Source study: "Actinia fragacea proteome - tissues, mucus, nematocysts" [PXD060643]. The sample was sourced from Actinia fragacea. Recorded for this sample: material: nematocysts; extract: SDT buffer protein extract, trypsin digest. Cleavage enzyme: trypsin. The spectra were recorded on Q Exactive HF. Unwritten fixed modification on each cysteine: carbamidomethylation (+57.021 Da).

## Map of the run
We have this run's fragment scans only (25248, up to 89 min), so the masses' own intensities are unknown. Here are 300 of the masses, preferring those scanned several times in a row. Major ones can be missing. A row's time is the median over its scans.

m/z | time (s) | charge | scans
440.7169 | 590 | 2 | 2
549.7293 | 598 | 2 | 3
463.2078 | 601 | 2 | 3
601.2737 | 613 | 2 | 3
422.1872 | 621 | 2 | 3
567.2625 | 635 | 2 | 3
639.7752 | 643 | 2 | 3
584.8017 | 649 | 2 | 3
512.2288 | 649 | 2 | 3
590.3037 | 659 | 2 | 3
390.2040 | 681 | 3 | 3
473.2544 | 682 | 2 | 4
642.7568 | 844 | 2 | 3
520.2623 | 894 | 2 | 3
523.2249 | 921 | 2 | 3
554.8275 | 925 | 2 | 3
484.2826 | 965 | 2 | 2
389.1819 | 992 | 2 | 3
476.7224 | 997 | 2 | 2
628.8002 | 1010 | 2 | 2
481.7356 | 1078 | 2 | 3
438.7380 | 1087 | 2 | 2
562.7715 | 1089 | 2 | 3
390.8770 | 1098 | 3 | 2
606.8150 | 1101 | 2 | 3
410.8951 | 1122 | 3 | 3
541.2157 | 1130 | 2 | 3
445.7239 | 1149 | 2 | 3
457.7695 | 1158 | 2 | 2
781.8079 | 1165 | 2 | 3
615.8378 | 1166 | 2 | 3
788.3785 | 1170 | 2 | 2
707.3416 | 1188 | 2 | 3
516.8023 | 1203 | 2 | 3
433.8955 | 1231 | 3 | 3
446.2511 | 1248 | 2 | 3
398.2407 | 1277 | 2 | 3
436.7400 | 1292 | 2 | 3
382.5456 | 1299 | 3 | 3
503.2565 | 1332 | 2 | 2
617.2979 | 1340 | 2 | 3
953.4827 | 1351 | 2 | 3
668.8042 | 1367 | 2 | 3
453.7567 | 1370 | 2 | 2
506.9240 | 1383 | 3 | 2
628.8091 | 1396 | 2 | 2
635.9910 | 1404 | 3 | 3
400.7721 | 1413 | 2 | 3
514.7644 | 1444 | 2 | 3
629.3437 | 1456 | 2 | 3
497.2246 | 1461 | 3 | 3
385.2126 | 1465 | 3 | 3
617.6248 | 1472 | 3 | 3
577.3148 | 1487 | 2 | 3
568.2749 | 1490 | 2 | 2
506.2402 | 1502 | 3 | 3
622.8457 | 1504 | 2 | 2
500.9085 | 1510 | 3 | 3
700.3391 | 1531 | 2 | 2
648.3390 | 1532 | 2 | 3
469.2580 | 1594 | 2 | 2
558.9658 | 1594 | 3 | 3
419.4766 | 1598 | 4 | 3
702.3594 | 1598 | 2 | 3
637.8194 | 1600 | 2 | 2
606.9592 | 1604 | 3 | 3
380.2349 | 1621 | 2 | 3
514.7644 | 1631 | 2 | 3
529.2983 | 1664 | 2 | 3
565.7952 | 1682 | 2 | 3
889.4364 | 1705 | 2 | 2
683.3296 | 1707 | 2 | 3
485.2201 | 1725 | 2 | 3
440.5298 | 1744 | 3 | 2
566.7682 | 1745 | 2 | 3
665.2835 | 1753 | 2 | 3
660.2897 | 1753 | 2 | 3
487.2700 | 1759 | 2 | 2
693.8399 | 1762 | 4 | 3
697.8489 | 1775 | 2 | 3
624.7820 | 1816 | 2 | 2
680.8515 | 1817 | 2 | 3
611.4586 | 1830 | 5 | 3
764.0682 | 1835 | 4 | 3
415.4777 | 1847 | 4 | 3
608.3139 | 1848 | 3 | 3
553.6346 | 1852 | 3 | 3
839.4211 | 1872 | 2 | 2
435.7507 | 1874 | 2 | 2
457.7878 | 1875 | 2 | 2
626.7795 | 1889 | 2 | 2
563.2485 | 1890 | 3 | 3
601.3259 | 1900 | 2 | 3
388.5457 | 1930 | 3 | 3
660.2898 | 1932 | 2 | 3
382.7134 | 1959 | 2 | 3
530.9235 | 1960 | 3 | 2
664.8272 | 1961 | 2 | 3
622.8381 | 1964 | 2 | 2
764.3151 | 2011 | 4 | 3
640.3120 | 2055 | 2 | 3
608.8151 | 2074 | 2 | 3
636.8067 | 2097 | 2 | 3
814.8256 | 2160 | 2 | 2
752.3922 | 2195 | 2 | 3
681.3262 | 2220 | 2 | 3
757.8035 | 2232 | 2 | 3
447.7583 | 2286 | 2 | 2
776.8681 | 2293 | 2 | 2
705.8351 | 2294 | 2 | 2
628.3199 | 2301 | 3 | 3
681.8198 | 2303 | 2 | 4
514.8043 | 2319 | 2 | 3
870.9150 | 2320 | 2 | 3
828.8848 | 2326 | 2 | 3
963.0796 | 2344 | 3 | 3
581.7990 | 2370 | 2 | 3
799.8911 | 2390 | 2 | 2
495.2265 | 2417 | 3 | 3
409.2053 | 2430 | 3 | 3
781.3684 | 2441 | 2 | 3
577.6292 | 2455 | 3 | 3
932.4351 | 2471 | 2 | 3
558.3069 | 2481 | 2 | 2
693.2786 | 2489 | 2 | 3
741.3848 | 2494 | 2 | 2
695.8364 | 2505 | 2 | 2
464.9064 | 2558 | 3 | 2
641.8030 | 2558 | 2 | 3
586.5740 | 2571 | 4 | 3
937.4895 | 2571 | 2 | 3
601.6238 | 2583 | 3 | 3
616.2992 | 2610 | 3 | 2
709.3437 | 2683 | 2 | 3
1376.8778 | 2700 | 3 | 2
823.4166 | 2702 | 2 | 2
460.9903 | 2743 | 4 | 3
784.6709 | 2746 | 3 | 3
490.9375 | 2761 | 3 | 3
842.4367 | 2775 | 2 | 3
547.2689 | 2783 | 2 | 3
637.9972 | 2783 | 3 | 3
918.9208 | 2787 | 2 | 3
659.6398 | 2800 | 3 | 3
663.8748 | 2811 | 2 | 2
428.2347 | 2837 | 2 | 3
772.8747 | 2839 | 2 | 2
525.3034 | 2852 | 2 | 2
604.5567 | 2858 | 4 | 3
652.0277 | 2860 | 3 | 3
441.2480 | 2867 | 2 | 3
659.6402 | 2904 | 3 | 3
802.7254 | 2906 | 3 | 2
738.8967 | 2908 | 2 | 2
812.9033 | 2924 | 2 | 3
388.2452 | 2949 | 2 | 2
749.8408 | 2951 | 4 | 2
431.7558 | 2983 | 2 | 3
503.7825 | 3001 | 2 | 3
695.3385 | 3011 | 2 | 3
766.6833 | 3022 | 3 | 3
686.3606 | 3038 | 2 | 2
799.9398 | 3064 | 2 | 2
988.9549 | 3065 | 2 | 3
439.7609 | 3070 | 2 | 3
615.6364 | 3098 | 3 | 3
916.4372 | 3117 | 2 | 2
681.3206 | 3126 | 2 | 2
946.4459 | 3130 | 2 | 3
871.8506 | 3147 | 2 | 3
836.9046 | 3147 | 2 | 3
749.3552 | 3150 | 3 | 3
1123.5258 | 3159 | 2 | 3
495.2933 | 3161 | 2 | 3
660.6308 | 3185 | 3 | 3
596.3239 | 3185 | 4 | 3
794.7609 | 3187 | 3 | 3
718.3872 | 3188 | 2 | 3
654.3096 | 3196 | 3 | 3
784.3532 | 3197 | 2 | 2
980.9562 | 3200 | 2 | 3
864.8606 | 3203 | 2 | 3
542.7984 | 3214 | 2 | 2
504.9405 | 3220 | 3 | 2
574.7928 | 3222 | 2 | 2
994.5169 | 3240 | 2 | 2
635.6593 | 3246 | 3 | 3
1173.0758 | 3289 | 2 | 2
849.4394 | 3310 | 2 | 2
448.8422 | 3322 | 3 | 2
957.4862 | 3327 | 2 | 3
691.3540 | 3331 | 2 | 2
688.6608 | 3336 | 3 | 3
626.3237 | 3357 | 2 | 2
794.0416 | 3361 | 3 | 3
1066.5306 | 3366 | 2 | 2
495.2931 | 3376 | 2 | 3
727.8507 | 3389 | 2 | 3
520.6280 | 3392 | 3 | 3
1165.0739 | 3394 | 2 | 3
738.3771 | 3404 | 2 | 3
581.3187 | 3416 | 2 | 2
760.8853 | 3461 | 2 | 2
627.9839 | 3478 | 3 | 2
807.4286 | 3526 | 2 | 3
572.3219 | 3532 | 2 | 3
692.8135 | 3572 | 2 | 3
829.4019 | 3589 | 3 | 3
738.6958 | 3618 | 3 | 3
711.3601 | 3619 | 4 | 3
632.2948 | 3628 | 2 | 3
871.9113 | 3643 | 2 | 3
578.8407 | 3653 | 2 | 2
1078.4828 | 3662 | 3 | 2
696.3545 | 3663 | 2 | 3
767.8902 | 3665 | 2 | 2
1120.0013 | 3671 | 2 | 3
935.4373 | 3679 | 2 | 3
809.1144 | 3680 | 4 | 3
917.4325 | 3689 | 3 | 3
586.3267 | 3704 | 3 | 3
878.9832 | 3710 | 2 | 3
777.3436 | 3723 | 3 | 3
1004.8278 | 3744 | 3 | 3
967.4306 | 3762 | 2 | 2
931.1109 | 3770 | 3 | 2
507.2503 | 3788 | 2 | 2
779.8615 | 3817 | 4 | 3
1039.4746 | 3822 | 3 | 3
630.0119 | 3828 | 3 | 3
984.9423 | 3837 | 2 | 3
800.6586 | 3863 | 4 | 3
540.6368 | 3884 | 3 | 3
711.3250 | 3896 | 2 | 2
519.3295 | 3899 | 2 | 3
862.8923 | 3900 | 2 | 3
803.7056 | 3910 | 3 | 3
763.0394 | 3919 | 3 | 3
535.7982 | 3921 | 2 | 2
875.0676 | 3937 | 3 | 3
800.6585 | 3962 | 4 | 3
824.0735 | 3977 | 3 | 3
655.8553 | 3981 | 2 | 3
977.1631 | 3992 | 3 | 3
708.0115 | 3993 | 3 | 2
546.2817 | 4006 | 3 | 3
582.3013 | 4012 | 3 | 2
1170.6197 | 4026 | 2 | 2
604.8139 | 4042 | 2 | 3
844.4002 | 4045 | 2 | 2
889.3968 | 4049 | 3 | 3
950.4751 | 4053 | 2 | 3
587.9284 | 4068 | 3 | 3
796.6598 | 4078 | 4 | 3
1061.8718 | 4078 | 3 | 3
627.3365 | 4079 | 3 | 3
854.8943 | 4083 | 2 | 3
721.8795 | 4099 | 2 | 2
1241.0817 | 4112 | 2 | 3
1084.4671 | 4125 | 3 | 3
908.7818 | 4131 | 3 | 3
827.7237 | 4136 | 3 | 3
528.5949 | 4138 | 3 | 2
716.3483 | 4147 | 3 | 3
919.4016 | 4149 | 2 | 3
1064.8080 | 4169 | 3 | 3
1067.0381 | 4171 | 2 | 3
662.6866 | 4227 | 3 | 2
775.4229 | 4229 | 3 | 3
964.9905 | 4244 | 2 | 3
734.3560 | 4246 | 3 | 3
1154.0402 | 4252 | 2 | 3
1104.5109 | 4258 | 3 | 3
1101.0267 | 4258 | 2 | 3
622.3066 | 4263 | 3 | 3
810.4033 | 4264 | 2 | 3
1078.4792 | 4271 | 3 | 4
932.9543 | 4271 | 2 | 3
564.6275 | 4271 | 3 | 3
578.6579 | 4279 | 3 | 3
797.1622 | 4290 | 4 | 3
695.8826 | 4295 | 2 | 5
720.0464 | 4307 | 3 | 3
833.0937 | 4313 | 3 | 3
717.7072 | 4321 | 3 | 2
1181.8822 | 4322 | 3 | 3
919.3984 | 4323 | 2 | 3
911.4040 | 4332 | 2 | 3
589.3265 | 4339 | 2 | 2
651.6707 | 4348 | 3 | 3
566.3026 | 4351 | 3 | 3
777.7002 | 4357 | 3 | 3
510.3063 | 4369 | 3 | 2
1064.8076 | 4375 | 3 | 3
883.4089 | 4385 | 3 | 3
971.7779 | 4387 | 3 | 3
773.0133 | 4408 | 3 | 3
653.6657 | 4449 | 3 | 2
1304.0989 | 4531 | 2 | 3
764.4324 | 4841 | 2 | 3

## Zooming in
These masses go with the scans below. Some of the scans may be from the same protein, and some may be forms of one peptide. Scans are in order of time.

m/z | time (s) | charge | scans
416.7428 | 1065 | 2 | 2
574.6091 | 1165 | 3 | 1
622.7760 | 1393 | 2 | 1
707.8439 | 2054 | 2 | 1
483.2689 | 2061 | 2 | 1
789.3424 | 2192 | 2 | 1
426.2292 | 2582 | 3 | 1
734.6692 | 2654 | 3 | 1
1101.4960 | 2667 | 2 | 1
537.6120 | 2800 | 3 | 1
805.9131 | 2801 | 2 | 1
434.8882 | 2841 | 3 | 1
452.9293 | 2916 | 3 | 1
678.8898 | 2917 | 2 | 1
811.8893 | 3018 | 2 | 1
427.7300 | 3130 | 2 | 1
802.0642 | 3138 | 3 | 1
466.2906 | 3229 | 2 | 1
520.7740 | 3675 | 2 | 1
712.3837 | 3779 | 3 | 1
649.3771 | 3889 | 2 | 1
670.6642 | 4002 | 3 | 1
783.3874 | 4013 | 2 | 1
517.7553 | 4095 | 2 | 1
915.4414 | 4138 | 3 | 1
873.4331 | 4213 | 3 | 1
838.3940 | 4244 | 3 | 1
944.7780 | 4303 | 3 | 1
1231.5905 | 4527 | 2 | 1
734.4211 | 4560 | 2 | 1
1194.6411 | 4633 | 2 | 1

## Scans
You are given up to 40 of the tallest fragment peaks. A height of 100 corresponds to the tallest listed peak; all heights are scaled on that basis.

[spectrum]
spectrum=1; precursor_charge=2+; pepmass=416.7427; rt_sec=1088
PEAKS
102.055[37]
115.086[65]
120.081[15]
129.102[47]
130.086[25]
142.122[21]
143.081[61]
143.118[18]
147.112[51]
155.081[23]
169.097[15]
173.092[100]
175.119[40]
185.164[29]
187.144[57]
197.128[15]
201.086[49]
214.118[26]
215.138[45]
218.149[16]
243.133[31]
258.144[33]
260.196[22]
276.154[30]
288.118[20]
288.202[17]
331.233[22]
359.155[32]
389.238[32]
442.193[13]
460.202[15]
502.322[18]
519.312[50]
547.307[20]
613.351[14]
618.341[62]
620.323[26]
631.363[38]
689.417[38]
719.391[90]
Fragment assignments: {"102.055": "imm E", "129.102": "y1-H2O", "130.086": "y1-NH3", "147.112": "y1", "187.144": "a2", "197.128": "b2-H2O", "215.138": "b2", "260.196": "y2", "288.118": "int ASE", "331.233": "y3", "359.155": "int ASEA", "547.307": "y5", "618.341": "y6", "719.391": "y7"}
Rank 1: ITASEAIK (prob. 99%)

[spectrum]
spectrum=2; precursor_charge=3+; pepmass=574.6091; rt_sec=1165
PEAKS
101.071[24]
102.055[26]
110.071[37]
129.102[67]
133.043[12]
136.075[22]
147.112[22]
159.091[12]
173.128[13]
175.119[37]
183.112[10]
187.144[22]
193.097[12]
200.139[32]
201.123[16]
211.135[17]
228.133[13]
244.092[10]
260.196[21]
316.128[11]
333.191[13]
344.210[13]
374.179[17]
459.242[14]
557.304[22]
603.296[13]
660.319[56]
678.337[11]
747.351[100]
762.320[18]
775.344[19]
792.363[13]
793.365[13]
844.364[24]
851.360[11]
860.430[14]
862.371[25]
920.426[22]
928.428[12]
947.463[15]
Fragment assignments: {"102.055": "imm E", "110.071": "imm H", "173.128": "int SL-CO", "175.119": "y1", "183.112": "int SL-H2O", "201.123": "int SL", "374.179": "y7++", "459.242": "y3", "603.296": "y5", "660.319": "y6", "747.351": "y7", "775.344": "b7", "844.364": "b8-H2O", "860.430": "y8", "862.371": "b8", "947.463": "y9"}
Rank 1: KVDSDTESLSGGSHFR (prob. 90%)

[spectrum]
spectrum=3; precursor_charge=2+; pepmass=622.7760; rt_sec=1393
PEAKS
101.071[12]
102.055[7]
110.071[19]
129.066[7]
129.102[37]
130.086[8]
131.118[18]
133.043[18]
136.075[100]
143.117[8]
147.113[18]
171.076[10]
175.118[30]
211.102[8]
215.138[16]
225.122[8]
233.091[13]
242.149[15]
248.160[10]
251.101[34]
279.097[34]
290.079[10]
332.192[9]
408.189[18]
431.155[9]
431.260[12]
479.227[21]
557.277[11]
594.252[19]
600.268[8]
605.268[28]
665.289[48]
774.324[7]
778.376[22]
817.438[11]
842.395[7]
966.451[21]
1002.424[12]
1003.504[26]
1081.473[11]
Fragment assignments: {"129.102": "y1-H2O", "130.086": "y1-NH3", "133.043": "imm C(cam)", "136.075": "imm Y", "147.113": "y1", "215.138": "int TL", "248.160": "y2", "251.101": "a2", "279.097": "b2", "408.189": "y3", "479.227": "y4", "594.252": "y5", "665.289": "y6", "778.376": "y7", "966.451": "y9", "1081.473": "y10"}
Rank 1: YDSTLADACTK (prob. 99%)

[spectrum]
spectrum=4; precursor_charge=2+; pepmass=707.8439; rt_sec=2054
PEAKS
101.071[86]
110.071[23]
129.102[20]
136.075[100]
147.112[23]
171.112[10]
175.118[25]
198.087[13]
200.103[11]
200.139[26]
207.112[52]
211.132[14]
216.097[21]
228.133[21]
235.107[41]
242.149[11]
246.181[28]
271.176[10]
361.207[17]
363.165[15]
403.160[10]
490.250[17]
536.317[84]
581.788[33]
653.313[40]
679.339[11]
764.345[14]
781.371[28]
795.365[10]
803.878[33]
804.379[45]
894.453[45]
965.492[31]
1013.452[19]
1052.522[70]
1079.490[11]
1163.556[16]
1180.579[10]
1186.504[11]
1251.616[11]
Fragment assignments: {"101.071": "imm Q", "129.102": "y1-H2O", "136.075": "imm Y", "147.112": "y1", "198.087": "int QS-H2O", "200.103": "int AQ", "207.112": "a2", "216.097": "int QS", "235.107": "b2", "242.149": "int LQ", "246.181": "y2", "361.207": "y3", "363.165": "b3", "490.250": "y4", "581.788": "y10-H2O++", "653.313": "y5", "764.345": "y6-NH3", "781.371": "y6", "894.453": "y7", "965.492": "y8", "1052.522": "y9", "1163.556": "y10-NH3", "1180.579": "y10", "1251.616": "y11"}
Rank 1: YAQSALQYEDVK (prob. 99%)

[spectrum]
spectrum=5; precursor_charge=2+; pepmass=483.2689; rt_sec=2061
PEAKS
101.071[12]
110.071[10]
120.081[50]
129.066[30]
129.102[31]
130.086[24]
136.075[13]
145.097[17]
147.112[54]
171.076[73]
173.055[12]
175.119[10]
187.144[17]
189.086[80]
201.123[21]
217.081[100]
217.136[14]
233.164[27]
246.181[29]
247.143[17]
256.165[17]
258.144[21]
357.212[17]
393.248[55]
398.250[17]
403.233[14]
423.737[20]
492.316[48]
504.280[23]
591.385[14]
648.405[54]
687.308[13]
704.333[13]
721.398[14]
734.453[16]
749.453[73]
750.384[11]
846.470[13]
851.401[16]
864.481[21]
Fragment assignments: {"120.081": "imm F", "129.102": "y1-H2O", "130.086": "y1-NH3", "147.112": "y1", "189.086": "a2", "217.081": "b2", "246.181": "y2", "247.143": "int VF", "256.165": "int GVV", "258.144": "int TGV", "357.212": "int TGVV", "393.248": "y3", "403.233": "int GVVF", "423.737": "y8-H2O++", "492.316": "y4", "591.385": "y5", "648.405": "y6", "749.453": "y7", "846.470": "y8-H2O", "864.481": "y8"}
Rank 1: TDTGVVFVK (prob. 99%)

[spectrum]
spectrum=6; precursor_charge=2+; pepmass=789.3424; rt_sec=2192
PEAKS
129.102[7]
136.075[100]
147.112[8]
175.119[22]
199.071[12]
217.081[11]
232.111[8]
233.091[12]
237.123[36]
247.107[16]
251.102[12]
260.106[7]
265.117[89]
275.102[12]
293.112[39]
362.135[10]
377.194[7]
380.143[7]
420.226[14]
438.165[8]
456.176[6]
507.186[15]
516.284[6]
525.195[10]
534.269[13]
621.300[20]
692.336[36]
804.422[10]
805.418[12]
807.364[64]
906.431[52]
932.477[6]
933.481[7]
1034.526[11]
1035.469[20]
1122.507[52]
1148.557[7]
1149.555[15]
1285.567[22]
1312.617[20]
Fragment assignments: {"129.102": "y1-H2O", "136.075": "imm Y", "147.112": "y1", "199.071": "int SE-H2O", "217.081": "int SE", "233.091": "int YS-H2O", "251.102": "int YS", "265.117": "a2", "275.102": "b2-H2O", "293.112": "b2", "362.135": "int YSE-H2O", "380.143": "int YSE", "420.226": "y3", "438.165": "b3-H2O", "456.176": "b3", "525.195": "b4-H2O", "534.269": "y4", "621.300": "y5", "692.336": "y6", "807.364": "y7", "906.431": "y8", "1035.469": "y9", "1122.507": "y10", "1285.567": "y11"}
Rank 1: EYYSEVDASNCIK (prob. 99%)

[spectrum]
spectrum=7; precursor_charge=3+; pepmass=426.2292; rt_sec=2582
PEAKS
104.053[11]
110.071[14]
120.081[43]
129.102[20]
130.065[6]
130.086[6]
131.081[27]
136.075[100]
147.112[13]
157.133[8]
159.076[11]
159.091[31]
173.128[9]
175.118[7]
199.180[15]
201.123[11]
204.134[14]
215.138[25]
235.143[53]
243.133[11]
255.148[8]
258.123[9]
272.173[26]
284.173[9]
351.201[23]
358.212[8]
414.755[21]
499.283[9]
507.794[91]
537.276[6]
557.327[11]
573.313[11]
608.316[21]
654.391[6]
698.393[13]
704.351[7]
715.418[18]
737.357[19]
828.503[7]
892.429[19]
Fragment assignments: {"104.053": "imm M", "110.071": "imm H", "120.081": "imm F", "129.102": "y1-H2O", "130.086": "y1-NH3", "131.081": "a2", "147.112": "y1", "159.076": "b2", "284.173": "y2", "573.313": "b6", "704.351": "b7", "892.429": "y8"}
Rank 1: SAIISTMFAAHK (prob. 99%)

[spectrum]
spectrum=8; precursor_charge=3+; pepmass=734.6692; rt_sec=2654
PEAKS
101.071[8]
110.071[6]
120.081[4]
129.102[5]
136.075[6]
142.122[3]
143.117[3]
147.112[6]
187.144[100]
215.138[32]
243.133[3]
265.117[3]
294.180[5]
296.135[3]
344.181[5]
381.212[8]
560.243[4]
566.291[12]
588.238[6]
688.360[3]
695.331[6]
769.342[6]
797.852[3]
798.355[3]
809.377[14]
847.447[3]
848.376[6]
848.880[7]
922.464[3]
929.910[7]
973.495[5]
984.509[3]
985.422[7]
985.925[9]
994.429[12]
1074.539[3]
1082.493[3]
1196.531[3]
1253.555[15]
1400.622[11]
Fragment assignments: {"101.071": "imm Q", "110.071": "imm H", "120.081": "imm F", "129.102": "y1-H2O", "136.075": "imm Y", "147.112": "y1", "187.144": "a2", "215.138": "b2", "243.133": "int LE", "265.117": "int YT", "294.180": "y2", "296.135": "int TGH", "344.181": "b3", "381.212": "y3", "566.291": "y5", "695.331": "y6", "769.342": "y14++", "797.852": "y15++", "798.355": "y15++ iso1", "809.377": "y7", "848.376": "y16++", "848.880": "y16++ iso1", "922.464": "y8", "929.910": "y17++", "985.422": "y18-H2O++", "985.925": "y18-NH3++", "994.429": "y18++", "1082.493": "y9", "1196.531": "y11", "1253.555": "y12", "1400.622": "y13"}
Rank 1: TLEYTGHFGGGCINEGQSFK (prob. 99%)

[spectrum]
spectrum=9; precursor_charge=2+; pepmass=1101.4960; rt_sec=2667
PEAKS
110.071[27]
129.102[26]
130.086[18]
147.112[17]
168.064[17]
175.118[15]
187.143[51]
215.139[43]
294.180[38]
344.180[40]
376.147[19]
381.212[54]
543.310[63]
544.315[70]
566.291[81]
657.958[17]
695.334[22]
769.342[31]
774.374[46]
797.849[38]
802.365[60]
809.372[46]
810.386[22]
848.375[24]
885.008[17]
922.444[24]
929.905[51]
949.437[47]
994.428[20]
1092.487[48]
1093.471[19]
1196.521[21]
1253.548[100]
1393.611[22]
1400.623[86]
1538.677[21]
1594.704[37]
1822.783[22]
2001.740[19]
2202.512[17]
The same neutral mass as scan 8, in a different charge state and at about the same time. Recurring here: scan 8's y11, y12, y13, y14++, y15++, y16++, y17++ and y18++.
Fragment assignments: {"110.071": "imm H", "129.102": "y1-H2O", "130.086": "y1-NH3", "147.112": "y1", "187.143": "a2", "215.139": "b2", "294.180": "y2", "344.180": "b3", "381.212": "y3", "566.291": "y5", "695.334": "y6", "769.342": "y14++", "774.374": "a7", "797.849": "y15++", "802.365": "b7", "809.372": "y7", "848.375": "y16++", "922.444": "y8", "929.905": "y17++", "949.437": "b8", "994.428": "y18++", "1092.487": "precursor-H2O++", "1196.521": "y11", "1253.548": "y12", "1393.611": "b13", "1400.623": "y13", "1594.704": "y15"}
Rank 1: TLEYTGHFGGGCINEGQSFK (prob. 99%)

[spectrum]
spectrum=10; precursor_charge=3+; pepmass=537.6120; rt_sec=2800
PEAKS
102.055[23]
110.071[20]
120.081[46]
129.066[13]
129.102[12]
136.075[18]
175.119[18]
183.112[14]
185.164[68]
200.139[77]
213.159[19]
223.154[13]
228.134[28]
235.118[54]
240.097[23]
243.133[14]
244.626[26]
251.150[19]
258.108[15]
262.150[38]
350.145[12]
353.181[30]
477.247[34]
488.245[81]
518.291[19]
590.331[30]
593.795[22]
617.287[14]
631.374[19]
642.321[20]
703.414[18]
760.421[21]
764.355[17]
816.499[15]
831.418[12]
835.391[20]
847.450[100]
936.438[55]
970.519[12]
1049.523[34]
Fragment assignments: {"102.055": "imm E", "110.071": "imm H", "120.081": "imm F", "175.119": "y1", "185.164": "a2", "213.159": "b2", "223.154": "int HL-CO", "235.118": "int PH", "244.626": "y4++", "251.150": "int HL", "262.150": "y2", "350.145": "int DPH", "488.245": "y4", "593.795": "y10++", "617.287": "y5", "642.321": "y11++", "764.355": "y6", "835.391": "y7", "936.438": "y8", "1049.523": "y9"}
Rank 1: LVDPHLTAFEPESR (prob. 99%)
Probable co-eluting peptide: EQLLIGAMAK (2+, m/z 537.31): b2 258.108, y5 477.247, y6 590.331, y7 703.414, y8 816.499

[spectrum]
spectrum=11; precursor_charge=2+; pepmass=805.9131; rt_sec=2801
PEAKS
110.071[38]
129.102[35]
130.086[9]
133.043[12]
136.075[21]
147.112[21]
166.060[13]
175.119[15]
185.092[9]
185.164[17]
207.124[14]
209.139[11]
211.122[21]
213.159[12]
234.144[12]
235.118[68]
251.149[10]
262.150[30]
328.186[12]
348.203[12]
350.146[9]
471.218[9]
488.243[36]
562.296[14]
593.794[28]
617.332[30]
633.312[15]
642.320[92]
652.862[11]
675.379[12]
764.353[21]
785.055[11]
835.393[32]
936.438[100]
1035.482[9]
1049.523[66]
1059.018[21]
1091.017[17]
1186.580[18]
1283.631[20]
The same neutral mass as scan 10, at another charge and at about the same time. Shared peaks include scan 10's y2, y4, y6, y7, y8, y9, y10++ and y11++.
Fragment assignments: {"110.071": "imm H", "175.119": "y1", "185.164": "a2", "207.124": "int PH-CO", "213.159": "b2", "235.118": "int PH", "251.149": "int HL", "262.150": "y2", "328.186": "b3", "348.203": "int PHL", "350.146": "int DPH", "471.218": "y4-NH3", "488.243": "y4", "562.296": "b5", "593.794": "y10++", "633.312": "y11-H2O++", "642.320": "y11++", "675.379": "b6", "764.353": "y6", "835.393": "y7", "936.438": "y8", "1049.523": "y9", "1186.580": "y10", "1283.631": "y11"}
Rank 1: LVDPHLTAFEPESR (prob. 99%)

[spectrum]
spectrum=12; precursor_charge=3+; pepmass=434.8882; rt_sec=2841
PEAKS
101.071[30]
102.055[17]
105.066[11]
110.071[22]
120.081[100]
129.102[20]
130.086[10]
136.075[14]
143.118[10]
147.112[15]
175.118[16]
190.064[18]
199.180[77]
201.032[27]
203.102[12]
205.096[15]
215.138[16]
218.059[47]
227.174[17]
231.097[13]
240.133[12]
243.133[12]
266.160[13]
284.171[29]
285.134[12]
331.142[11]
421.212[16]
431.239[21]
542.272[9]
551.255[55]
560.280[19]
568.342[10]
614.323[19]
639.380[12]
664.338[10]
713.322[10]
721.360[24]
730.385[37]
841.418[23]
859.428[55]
Fragment assignments: {"102.055": "imm E", "110.071": "imm H", "120.081": "imm F", "129.102": "y1-H2O", "130.086": "y1-NH3", "147.112": "y1", "190.064": "a2", "199.180": "int LI-CO", "215.138": "int IE-CO", "218.059": "b2", "227.174": "int LI", "243.133": "int IE", "266.160": "y2-H2O", "284.171": "y2", "285.134": "int FH", "331.142": "b3", "421.212": "y7-H2O++", "431.239": "y3", "542.272": "y4-H2O", "560.280": "y4", "730.385": "y6", "841.418": "y7-H2O", "859.428": "y7"}
Rank 1: GCLIEGLEFHK (prob. 99%)

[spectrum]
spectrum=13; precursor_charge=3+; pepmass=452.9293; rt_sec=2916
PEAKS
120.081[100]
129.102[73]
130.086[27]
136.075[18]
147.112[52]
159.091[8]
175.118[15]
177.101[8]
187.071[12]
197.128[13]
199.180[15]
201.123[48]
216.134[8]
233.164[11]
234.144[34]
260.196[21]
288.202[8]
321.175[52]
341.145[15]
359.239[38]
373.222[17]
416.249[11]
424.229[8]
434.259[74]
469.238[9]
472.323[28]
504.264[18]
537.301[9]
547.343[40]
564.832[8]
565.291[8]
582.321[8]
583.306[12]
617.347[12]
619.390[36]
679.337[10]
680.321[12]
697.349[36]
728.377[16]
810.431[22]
Fragment assignments: {"129.102": "y1-H2O", "130.086": "y1-NH3", "147.112": "y1", "201.123": "a2", "216.134": "y2-H2O", "234.144": "y2", "321.175": "y3", "341.145": "int PEN", "416.249": "y4-H2O", "434.259": "y4", "469.238": "int KPEN", "547.343": "y5", "564.832": "y10++", "565.291": "b5-H2O", "583.306": "b5", "679.337": "b6-H2O", "680.321": "b6-NH3", "697.349": "b6", "810.431": "b7"}
Rank 1: DLKPENLLLSSK (prob. 99%)

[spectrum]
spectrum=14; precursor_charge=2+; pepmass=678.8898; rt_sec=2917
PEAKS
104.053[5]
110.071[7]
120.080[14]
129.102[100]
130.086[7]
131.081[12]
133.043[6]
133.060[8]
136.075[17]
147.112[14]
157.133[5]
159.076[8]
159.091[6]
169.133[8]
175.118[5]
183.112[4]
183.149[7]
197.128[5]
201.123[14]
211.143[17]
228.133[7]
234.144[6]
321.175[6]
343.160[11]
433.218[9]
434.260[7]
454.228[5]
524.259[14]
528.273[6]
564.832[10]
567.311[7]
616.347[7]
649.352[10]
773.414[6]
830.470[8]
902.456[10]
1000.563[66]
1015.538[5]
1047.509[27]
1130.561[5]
The same neutral mass as scan 13, in a different charge state and at about the same time. Recurring here: that scan's y1, y2, y3, y4 and y10++.
Fragment assignments: {"129.102": "y1-H2O", "130.086": "y1-NH3", "147.112": "y1", "201.123": "a2", "234.144": "y2", "321.175": "y3", "434.260": "y4", "454.228": "int PENL", "564.832": "y10++", "567.311": "int PENLL", "1000.563": "y9"}
Rank 1: DLKPENLLLSSK (prob. 99%)

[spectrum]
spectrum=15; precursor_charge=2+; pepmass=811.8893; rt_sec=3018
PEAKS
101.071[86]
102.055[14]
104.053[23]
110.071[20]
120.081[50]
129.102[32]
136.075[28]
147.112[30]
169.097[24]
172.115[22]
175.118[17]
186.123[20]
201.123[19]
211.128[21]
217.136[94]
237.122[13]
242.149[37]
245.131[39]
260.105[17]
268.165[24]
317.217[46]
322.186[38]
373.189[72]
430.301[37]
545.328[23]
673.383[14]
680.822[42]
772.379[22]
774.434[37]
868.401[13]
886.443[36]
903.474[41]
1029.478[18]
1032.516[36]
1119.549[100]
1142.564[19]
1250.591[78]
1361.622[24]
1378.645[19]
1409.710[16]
Fragment assignments: {"101.071": "imm Q", "102.055": "imm E", "104.053": "imm M", "129.102": "y1-H2O", "147.112": "y1", "217.136": "a2", "242.149": "int LQ", "245.131": "b2", "260.105": "int QM", "317.217": "y3", "373.189": "b3", "430.301": "y4", "545.328": "y5", "673.383": "y6", "680.822": "y12-H2O++", "774.434": "y7", "886.443": "y8-NH3", "903.474": "y8", "1032.516": "y9", "1119.549": "y10", "1250.591": "y11", "1361.622": "y12-NH3", "1378.645": "y12"}
Rank 1: MLQMSEETQDIGIK (prob. 99%)

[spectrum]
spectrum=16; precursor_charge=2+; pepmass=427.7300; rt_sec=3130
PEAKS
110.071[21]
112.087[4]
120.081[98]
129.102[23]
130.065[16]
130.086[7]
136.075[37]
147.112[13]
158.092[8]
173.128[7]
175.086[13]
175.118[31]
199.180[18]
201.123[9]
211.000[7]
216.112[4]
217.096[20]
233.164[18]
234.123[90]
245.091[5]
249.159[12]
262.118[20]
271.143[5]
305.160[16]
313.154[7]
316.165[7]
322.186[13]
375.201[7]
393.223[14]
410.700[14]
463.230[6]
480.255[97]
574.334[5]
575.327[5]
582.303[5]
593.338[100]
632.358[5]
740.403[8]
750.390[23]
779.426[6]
Fragment assignments: {"112.087": "imm R-NH3", "120.081": "imm F", "158.092": "y1-NH3", "173.128": "int LS-CO", "175.118": "y1", "201.123": "int LS", "234.123": "a2", "245.091": "b2-NH3", "262.118": "b2", "305.160": "y2-NH3", "322.186": "y2", "375.201": "b3", "393.223": "y3", "463.230": "y4-NH3", "480.255": "y4", "575.327": "y5-H2O", "593.338": "y5", "740.403": "y6"}
Rank 1: NFLSAFR (prob. 99%)

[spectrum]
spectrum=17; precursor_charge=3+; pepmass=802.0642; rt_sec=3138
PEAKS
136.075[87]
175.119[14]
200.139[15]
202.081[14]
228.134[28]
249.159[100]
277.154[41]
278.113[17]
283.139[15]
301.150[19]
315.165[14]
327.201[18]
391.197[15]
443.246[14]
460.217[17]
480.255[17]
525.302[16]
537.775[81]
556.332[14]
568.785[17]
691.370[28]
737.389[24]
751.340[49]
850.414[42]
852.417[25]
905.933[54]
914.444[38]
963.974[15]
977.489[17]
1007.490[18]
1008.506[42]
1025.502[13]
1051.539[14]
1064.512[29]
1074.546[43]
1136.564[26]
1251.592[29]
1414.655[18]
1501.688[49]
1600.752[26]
Fragment assignments: no assignments
Rank 1: no confident match

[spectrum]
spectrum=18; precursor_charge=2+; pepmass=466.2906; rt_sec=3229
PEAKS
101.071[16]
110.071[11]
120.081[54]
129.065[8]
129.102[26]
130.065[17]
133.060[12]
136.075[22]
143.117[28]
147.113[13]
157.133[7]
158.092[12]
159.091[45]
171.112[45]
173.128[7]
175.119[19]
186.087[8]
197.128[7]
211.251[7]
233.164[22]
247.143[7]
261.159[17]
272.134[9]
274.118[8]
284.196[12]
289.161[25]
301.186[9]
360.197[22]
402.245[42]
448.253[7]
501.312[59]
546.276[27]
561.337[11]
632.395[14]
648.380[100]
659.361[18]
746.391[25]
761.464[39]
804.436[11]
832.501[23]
Fragment assignments: {"120.081": "imm F", "143.117": "a2", "158.092": "y1-NH3", "171.112": "b2", "175.119": "y1", "233.164": "int IF-CO", "247.143": "int FV", "261.159": "int IF", "272.134": "y3-NH3", "284.196": "b3", "289.161": "y3", "402.245": "y4", "501.312": "y5", "648.380": "y6", "761.464": "y7", "832.501": "y8"}
Rank 1: VAIFVIGGR (prob. 99%)
Probable co-eluting peptide: WSLWAGGR (2+, m/z 466.74): b2 274.118, y4 360.197, y5 546.276, y6 659.361, y7 746.391

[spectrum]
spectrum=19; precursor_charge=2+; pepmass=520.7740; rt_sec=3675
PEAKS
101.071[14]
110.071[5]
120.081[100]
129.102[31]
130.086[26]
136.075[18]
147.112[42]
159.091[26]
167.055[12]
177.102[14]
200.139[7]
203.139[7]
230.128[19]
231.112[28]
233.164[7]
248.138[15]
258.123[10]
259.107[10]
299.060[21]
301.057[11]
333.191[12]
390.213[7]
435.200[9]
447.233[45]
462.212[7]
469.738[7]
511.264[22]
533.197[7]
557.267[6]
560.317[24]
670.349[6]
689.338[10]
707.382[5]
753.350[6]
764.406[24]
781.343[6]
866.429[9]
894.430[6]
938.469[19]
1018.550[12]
Fragment assignments: {"101.071": "a1", "120.081": "imm F", "129.102": "y1-H2O", "130.086": "y1-NH3", "147.112": "y1", "159.091": "imm W", "248.138": "a2", "258.123": "b2-H2O", "259.107": "b2-NH3", "333.191": "y2", "390.213": "y3", "447.233": "y4", "462.212": "b4-H2O", "511.264": "precursor-H2O++", "560.317": "y5", "689.338": "b7-H2O", "707.382": "y6", "764.406": "y7"}
Rank 1: QFGFIGGWK with an M+1 precursor (prob. 99%)

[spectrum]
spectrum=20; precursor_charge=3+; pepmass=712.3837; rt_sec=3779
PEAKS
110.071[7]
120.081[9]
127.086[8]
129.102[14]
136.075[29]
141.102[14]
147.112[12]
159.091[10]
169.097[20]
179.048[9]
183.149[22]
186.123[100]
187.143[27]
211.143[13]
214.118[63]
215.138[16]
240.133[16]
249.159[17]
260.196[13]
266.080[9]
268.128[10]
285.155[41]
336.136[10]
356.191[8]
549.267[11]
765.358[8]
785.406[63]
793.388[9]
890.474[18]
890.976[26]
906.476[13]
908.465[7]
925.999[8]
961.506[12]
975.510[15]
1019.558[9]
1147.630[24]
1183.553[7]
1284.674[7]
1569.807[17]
Fragment assignments: {"110.071": "imm H", "129.102": "y1-H2O", "141.102": "int AP-CO", "147.112": "y1", "169.097": "int AP", "183.149": "int PL-CO", "186.123": "a2", "211.143": "int PL", "214.118": "b2", "240.133": "int AAP", "260.196": "y2", "268.128": "b3-NH3", "285.155": "b3", "356.191": "b4", "549.267": "y4", "785.406": "y13++", "793.388": "y6", "890.474": "y15++", "890.976": "y15++ iso1", "906.476": "y7", "925.999": "y16++", "961.506": "y17++", "1019.558": "y8", "1284.674": "y10", "1569.807": "y13"}
Rank 1: NVAAPLPSTHQILMICELK (prob. 99%)

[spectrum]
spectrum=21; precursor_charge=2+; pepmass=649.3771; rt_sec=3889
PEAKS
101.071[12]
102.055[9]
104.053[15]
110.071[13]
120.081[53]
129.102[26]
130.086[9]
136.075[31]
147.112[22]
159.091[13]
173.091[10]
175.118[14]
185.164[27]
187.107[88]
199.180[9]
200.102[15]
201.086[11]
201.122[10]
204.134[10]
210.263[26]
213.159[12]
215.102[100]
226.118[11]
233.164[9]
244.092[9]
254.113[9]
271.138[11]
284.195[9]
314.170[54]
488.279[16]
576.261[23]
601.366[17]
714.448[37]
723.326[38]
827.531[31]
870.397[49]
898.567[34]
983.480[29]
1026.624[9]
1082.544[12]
Fragment assignments: {"101.071": "imm Q", "102.055": "a1", "173.091": "a2", "175.118": "y1", "201.086": "b2", "254.113": "b3-H2O", "271.138": "int AAQ", "314.170": "int LAE", "488.279": "y4", "601.366": "y5", "714.448": "y6", "827.531": "y7", "898.567": "y8", "1026.624": "y9"}
Rank 1: EAAQAILLAELR (prob. 99%)

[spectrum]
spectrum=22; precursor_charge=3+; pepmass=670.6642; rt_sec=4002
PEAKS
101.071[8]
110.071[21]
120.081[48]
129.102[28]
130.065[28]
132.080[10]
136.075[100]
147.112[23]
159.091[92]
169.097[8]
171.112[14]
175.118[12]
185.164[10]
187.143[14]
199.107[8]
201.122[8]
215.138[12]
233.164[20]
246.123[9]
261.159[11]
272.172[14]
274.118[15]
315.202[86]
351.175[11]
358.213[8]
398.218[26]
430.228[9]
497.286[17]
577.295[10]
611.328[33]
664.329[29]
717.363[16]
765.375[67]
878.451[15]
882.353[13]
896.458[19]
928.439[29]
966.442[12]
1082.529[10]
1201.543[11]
Fragment assignments: {"110.071": "imm H", "120.081": "imm F", "129.102": "y1-H2O", "136.075": "imm Y", "147.112": "y1", "159.091": "imm W", "169.097": "int PA", "171.112": "int PT-CO", "199.107": "int PT", "201.122": "y2-NH3", "233.164": "a2", "246.123": "int SW-CO", "261.159": "b2", "274.118": "int SW", "315.202": "y3", "351.175": "int HVN", "398.218": "b3", "430.228": "y4", "497.286": "b4", "577.295": "y5", "611.328": "b5", "664.329": "y6", "765.375": "y7", "878.451": "b8-H2O", "896.458": "b8", "928.439": "y8", "1082.529": "b9", "1201.543": "y10"}
Rank 1: FLHVNPTSWYTSFDPAK (prob. 99%)

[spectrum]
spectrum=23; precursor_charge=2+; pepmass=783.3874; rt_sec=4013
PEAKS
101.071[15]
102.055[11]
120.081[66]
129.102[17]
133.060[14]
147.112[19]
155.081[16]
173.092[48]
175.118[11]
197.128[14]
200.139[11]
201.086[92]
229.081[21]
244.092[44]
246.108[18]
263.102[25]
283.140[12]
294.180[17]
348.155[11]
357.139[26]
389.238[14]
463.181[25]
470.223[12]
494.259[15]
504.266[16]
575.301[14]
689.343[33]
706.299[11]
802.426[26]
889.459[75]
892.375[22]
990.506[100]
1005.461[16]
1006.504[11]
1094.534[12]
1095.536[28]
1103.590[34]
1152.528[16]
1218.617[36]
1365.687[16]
Fragment assignments: {"101.071": "imm Q", "102.055": "imm E", "120.081": "imm F", "155.081": "b2-H2O", "173.092": "b2", "175.118": "y1", "283.140": "b3-H2O", "706.299": "y6", "892.375": "y7", "1005.461": "y8", "1152.528": "y9"}
Rank 1: ATQLFLWADTEDR (prob. 99%)

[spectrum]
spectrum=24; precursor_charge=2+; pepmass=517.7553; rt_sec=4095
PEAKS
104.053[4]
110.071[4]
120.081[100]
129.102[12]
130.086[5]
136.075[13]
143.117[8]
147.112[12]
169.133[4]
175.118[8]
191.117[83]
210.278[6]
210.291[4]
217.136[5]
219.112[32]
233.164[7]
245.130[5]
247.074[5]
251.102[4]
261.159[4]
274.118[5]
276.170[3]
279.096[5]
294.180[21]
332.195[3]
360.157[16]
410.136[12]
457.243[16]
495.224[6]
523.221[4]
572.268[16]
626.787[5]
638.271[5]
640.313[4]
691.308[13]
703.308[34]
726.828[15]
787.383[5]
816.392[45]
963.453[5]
Fragment assignments: {"104.053": "imm M", "120.081": "imm F", "129.102": "y1-H2O", "130.086": "y1-NH3", "136.075": "imm Y", "147.112": "y1", "191.117": "a2", "217.136": "int LM-CO", "219.112": "b2", "233.164": "int FL-CO", "245.130": "int LM", "247.074": "int MD", "251.102": "int DY-CO", "261.159": "int FL", "276.170": "y2-H2O", "279.096": "int DY", "294.180": "y2", "332.195": "b3", "360.157": "int LMD", "410.136": "int MDY", "457.243": "y3", "523.221": "int LMDY", "572.268": "y4", "703.308": "y5", "816.392": "y6", "963.453": "y7"}
Rank 1: AFLMDYFK (prob. 99%)

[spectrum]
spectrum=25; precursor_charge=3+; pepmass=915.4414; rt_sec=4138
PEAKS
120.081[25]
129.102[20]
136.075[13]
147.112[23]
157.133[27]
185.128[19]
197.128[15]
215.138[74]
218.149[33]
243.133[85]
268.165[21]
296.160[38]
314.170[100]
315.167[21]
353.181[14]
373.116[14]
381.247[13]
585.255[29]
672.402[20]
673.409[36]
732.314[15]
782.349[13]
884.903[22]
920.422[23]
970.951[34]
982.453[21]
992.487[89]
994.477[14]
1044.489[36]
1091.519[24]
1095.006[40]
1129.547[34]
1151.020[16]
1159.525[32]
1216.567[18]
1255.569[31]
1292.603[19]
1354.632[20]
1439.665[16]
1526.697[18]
Fragment assignments: {"120.081": "imm F", "129.102": "y1-H2O", "136.075": "imm Y", "147.112": "y1", "157.133": "int LA-CO", "185.128": "int LA", "215.138": "a2", "218.149": "y2", "243.133": "b2", "296.160": "b3-H2O", "314.170": "b3", "782.349": "y7", "884.903": "y15++", "920.422": "y16++", "970.951": "y17++", "992.487": "y9", "1044.489": "y18++", "1095.006": "y19++", "1129.547": "y10", "1151.020": "y20-NH3++", "1159.525": "y20++", "1255.569": "b22-NH3++", "1292.603": "y11", "1439.665": "y12", "1526.697": "y13"}
Rank 1: ELAIETFTANQSFYHPICSSMVAK (prob. 99%)

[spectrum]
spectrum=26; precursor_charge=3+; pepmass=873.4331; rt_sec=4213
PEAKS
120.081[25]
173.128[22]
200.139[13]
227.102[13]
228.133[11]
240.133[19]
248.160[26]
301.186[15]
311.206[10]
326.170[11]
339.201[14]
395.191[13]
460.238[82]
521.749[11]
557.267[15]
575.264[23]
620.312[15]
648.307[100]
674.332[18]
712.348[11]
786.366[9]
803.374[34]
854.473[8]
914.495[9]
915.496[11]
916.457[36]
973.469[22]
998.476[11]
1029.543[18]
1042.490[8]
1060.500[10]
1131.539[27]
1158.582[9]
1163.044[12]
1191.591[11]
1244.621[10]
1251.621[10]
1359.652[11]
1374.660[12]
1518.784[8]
Fragment assignments: {"227.102": "int PE", "248.160": "y2", "326.170": "int VPE", "460.238": "y4", "521.749": "b9-H2O++", "575.264": "y5", "620.312": "a5", "648.307": "b5", "674.332": "y6", "803.374": "y7", "916.457": "y8", "973.469": "b8", "1029.543": "y9", "1042.490": "b9-H2O", "1060.500": "b9", "1131.539": "b10", "1158.582": "y10", "1244.621": "b11", "1359.652": "b12", "1374.660": "y12"}
Rank 1: RDNYVPEVSALDTELIEVDPDTK (prob. 99%)

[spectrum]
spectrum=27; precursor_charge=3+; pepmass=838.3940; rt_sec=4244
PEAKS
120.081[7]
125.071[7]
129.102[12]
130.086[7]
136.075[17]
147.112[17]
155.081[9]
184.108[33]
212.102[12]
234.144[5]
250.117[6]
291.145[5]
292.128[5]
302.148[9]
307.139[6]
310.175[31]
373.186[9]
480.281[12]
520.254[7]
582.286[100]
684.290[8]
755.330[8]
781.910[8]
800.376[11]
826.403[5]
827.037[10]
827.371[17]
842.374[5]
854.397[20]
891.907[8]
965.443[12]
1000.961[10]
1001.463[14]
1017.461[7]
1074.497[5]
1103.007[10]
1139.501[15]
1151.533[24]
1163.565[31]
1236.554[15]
Fragment assignments: {"120.081": "imm F", "129.102": "y1-H2O", "130.086": "y1-NH3", "136.075": "imm Y", "147.112": "y1", "155.081": "int PG", "184.108": "a2", "212.102": "b2", "291.145": "b3-H2O", "292.128": "b3-NH3", "302.148": "int PGF", "310.175": "y2", "373.186": "int PGFA", "480.281": "y4", "520.254": "int PGFAF", "582.286": "y10++", "684.290": "int PRDAED", "800.376": "y21+++", "842.374": "y14++", "891.907": "y15++", "965.443": "y16++", "1000.961": "y17++", "1001.463": "y17++ iso1", "1074.497": "y18++", "1103.007": "y19++", "1151.533": "y20++", "1163.565": "y10"}
Rank 1: NPPGFAFVEFEDPRDAEDAVYK (prob. 99%)

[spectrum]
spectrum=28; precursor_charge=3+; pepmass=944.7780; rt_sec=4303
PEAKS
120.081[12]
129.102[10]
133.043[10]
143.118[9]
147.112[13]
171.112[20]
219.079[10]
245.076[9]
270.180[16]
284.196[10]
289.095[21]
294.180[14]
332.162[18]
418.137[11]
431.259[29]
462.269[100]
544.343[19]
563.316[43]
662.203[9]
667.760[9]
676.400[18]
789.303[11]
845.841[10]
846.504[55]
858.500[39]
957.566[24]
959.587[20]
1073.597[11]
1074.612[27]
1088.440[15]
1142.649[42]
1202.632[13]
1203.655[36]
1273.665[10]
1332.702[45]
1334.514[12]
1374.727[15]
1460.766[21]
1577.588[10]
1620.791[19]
Fragment assignments: {"129.102": "y1-H2O", "147.112": "y1", "284.196": "int IIG", "431.259": "y4", "544.343": "y5", "563.316": "y11-NH3++", "667.760": "b11++", "789.303": "b13++", "845.841": "b14++", "858.500": "y8", "957.566": "y9", "1088.440": "b9", "1142.649": "y11", "1334.514": "b11", "1577.588": "b13"}
Rank 1: ITNDDREDEMDENLGQVSNIIGNLK (prob. 90%)

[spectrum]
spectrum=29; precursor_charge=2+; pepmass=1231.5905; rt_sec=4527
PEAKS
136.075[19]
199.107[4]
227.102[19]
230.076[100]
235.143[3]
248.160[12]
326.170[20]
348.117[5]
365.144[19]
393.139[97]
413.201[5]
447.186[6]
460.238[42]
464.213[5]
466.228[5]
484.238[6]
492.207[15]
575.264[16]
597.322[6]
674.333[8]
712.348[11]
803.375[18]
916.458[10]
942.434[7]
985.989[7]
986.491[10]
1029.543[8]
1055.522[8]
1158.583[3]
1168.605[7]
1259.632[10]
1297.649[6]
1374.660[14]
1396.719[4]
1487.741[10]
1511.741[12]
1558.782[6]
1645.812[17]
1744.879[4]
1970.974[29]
Against scan 26, the neutral mass is about 156.11 Da lighter. Recurring here: scan 26's y4, y5, y6, y7, y8, y9, y10 and y12. Moved by the same mass: scan 26's b5 to 492.207 (b4 here).
Fragment assignments: {"136.075": "imm Y", "199.107": "int PE-CO", "227.102": "int PE", "230.076": "b2", "248.160": "y2", "326.170": "int VPE", "365.144": "a3", "393.139": "b3", "413.201": "int PEVS", "460.238": "y4", "464.213": "a4", "484.238": "int PEVSA", "492.207": "b4", "575.264": "y5", "597.322": "int PEVSAL", "674.333": "y6", "803.375": "y7", "916.458": "y8", "985.989": "y18++", "986.491": "y18++ iso1", "1029.543": "y9", "1158.583": "y10", "1259.632": "y11", "1374.660": "y12", "1487.741": "y13", "1558.782": "y14", "1645.812": "y15", "1744.879": "y16", "1970.974": "y18"}
Rank 1: DNYVPEVSALDTELIEVDPDTK (prob. 99%)

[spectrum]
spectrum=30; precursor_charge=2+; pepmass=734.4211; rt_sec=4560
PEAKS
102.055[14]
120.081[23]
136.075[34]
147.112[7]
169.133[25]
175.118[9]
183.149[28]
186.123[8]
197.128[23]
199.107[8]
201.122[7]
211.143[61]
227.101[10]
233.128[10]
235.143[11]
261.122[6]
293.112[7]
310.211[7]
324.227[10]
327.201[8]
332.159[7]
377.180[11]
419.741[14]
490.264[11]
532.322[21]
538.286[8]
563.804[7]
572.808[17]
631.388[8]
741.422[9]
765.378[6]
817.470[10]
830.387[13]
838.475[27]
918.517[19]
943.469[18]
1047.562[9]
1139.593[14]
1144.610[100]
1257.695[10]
Fragment assignments: {"102.055": "imm E", "120.081": "imm F", "169.133": "int VP-CO", "175.118": "y1", "183.149": "a2", "197.128": "int VP", "199.107": "int PE-CO", "211.143": "b2", "227.101": "int PE", "310.211": "int VPL", "324.227": "b3", "532.322": "y4", "538.286": "int PIPET", "563.804": "y9-H2O++", "572.808": "y9++", "631.388": "y5", "817.470": "y6", "918.517": "y7", "1047.562": "y8", "1144.610": "y9", "1257.695": "y10"}
Rank 1: LPIPETWVPLFR (prob. 99%)

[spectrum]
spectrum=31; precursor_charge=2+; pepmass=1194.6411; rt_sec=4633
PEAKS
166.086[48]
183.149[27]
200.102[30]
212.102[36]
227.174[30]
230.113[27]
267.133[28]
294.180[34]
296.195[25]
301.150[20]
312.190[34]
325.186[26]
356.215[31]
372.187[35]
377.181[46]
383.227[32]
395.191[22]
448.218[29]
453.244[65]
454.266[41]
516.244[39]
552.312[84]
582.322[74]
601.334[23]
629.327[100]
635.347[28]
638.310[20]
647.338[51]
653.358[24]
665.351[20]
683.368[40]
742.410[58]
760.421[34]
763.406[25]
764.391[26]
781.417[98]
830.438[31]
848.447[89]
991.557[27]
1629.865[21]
Fragment assignments: {"166.086": "y1", "227.174": "b2", "267.133": "y2", "294.180": "int PIT-H2O", "301.150": "int AQT", "312.190": "int PIT", "325.186": "int IPN", "356.215": "b3", "372.187": "int TAAQ", "377.181": "y3-H2O", "383.227": "int PITA", "395.191": "y3", "448.218": "y4-H2O", "453.244": "int PNLQ", "454.266": "int PITAA", "552.312": "int PNLQV", "582.322": "int PITAAQ", "629.327": "b6-H2O", "638.310": "y6", "647.338": "b6", "653.358": "int PNLQVT", "742.410": "b7-H2O", "760.421": "b7", "830.438": "y8-H2O", "848.447": "y8"}
Rank 1: ILEFGSIPNLQVTQPITAAQTF (prob. 90%)

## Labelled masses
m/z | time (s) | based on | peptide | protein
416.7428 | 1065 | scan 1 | ITASEAIK | calcium/calmodulin-dependent protein kinase (A0A6P8HM00)
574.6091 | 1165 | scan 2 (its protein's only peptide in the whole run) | KVDSDTESLSGGSHFR | Pleckstrin homology domain-containing family A member 1-like isoform X1 (A0A6P8IVJ5) (rests on one peptide)
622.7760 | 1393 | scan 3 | YDSTLADACTK | Leukotriene A(4) hydrolase (A0A6P8II69)
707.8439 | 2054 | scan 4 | YAQSALQYEDVK | Vacuolar protein sorting-associated protein VTA1 homolog (A0A6P8IUH1)
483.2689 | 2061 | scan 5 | TDTGVVFVK | protein-ribulosamine 3-kinase (A0A6P8H884)
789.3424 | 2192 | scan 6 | EYYSEVDASNCIK | calcium/calmodulin-dependent protein kinase (A0A6P8HM00)
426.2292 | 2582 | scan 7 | SAIISTMFAAHK | calcium/calmodulin-dependent protein kinase (A0A6P8HM00)
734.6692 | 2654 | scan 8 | TLEYTGHFGGGCINEGQSFK | protein-ribulosamine 3-kinase (A0A6P8H884)
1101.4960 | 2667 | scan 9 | TLEYTGHFGGGCINEGQSFK | protein-ribulosamine 3-kinase (A0A6P8H884)
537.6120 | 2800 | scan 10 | LVDPHLTAFEPESR | calcium/calmodulin-dependent protein kinase (A0A6P8HM00)
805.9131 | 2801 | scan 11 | LVDPHLTAFEPESR | calcium/calmodulin-dependent protein kinase (A0A6P8HM00)
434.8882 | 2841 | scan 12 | GCLIEGLEFHK | calcium/calmodulin-dependent protein kinase (A0A6P8HM00)
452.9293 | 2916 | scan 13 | DLKPENLLLSSK | calcium/calmodulin-dependent protein kinase (A0A6P8HM00)
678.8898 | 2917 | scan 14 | DLKPENLLLSSK | calcium/calmodulin-dependent protein kinase (A0A6P8HM00)
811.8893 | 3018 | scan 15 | MLQMSEETQDIGIK | Synaptosomal-associated protein (A0A6P8I3A1)
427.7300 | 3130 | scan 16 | NFLSAFR | Glutathione S-transferase DHAR1, mitochondrial-like (A0A6P8IUZ5)
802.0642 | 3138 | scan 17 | unknown | -
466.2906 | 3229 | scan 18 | VAIFVIGGR | Coadhesin-like isoform X1 (A0A6P8J241)
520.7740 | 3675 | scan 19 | QFGFIGGWK with an M+1 precursor | Leukotriene A(4) hydrolase (A0A6P8II69)
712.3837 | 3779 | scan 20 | NVAAPLPSTHQILMICELK | Glutathione S-transferase DHAR1, mitochondrial-like (A0A6P8IUZ5)
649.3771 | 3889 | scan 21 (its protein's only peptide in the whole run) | EAAQAILLAELR | WD repeat-containing protein 7-like (A0A6P8IMU0) (rests on one peptide)
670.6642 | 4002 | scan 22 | FLHVNPTSWYTSFDPAK | Coadhesin-like isoform X1 (A0A6P8J241)
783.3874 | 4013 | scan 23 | ATQLFLWADTEDR | Vacuolar protein sorting-associated protein VTA1 homolog (A0A6P8IUH1)
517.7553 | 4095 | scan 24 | AFLMDYFK | Leukotriene A(4) hydrolase (A0A6P8II69)
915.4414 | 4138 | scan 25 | ELAIETFTANQSFYHPICSSMVAK | Leukotriene A(4) hydrolase (A0A6P8II69)
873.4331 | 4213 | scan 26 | RDNYVPEVSALDTELIEVDPDTK | Small ribosomal subunit protein eS17 (A0A6P8IRT2)
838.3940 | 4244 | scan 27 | NPPGFAFVEFEDPRDAEDAVYK | Serine/arginine-rich splicing factor 3-like isoform X1 (A0A6P8IZI6)
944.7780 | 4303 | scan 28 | ITNDDREDEMDENLGQVSNIIGNLK | Synaptosomal-associated protein (A0A6P8I3A1)
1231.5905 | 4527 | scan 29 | DNYVPEVSALDTELIEVDPDTK | Small ribosomal subunit protein eS17 (A0A6P8IRT2)
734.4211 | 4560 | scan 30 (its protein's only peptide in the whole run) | LPIPETWVPLFR | Stonin-2-like (A0A6P8I817) (rests on one peptide)
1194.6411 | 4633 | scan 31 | ILEFGSIPNLQVTQPITAAQTF | Small ribosomal subunit protein eS17 (A0A6P8IRT2)

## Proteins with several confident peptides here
- Scans 1, 6, 7, 10, 11, 12, 13 and 14: 6 peptides of calcium/calmodulin-dependent protein kinase (LOC116292797, A0A6P8HM00, Actinia tenebrosa). These scans cover residues 111-123, 141-152, 266-273, 307-318 and 371-395 of its 471 residues.
- Scans 3, 19, 24 and 25: 4 peptides of Leukotriene A(4) hydrolase (LOC116301625, A0A6P8II69, Actinia tenebrosa). These scans cover residues 339-347, 426-433, 462-472 and 587-610 of its 615 residues.
- Scans 4 and 23: 2 peptides of Vacuolar protein sorting-associated protein VTA1 homolog (LOC116304256, A0A6P8IUH1, Actinia tenebrosa). These scans cover residues 88-100 and 259-270 of its 286 residues.
- Scans 5, 8 and 9: 2 peptides of protein-ribulosamine 3-kinase (LOC116288769, A0A6P8H884, Actinia tenebrosa). These scans cover residues 22-50 of its 308 residues.
- Scans 15 and 28: 2 peptides of Synaptosomal-associated protein (LOC116295592, A0A6P8I3A1, Actinia tenebrosa). These scans cover residues 32-45 and 143-167 of its 212 residues.
- Scans 16 and 20: 2 peptides of Glutathione S-transferase DHAR1, mitochondrial-like (LOC116304405, A0A6P8IUZ5, Actinia tenebrosa). These scans cover residues 20-38 and 113-119 of its 216 residues.
- Scans 18 and 22: 2 peptides of Coadhesin-like isoform X1 (LOC116307828, A0A6P8J241, Actinia tenebrosa). These scans cover residues 153-161 and 599-615 of its 653 residues.
- Scans 26, 29 and 31: 3 peptides of Small ribosomal subunit protein eS17 (LOC116303643, A0A6P8IRT2, Actinia tenebrosa). These scans cover residues 81-103 and 108-129 of its 134 residues.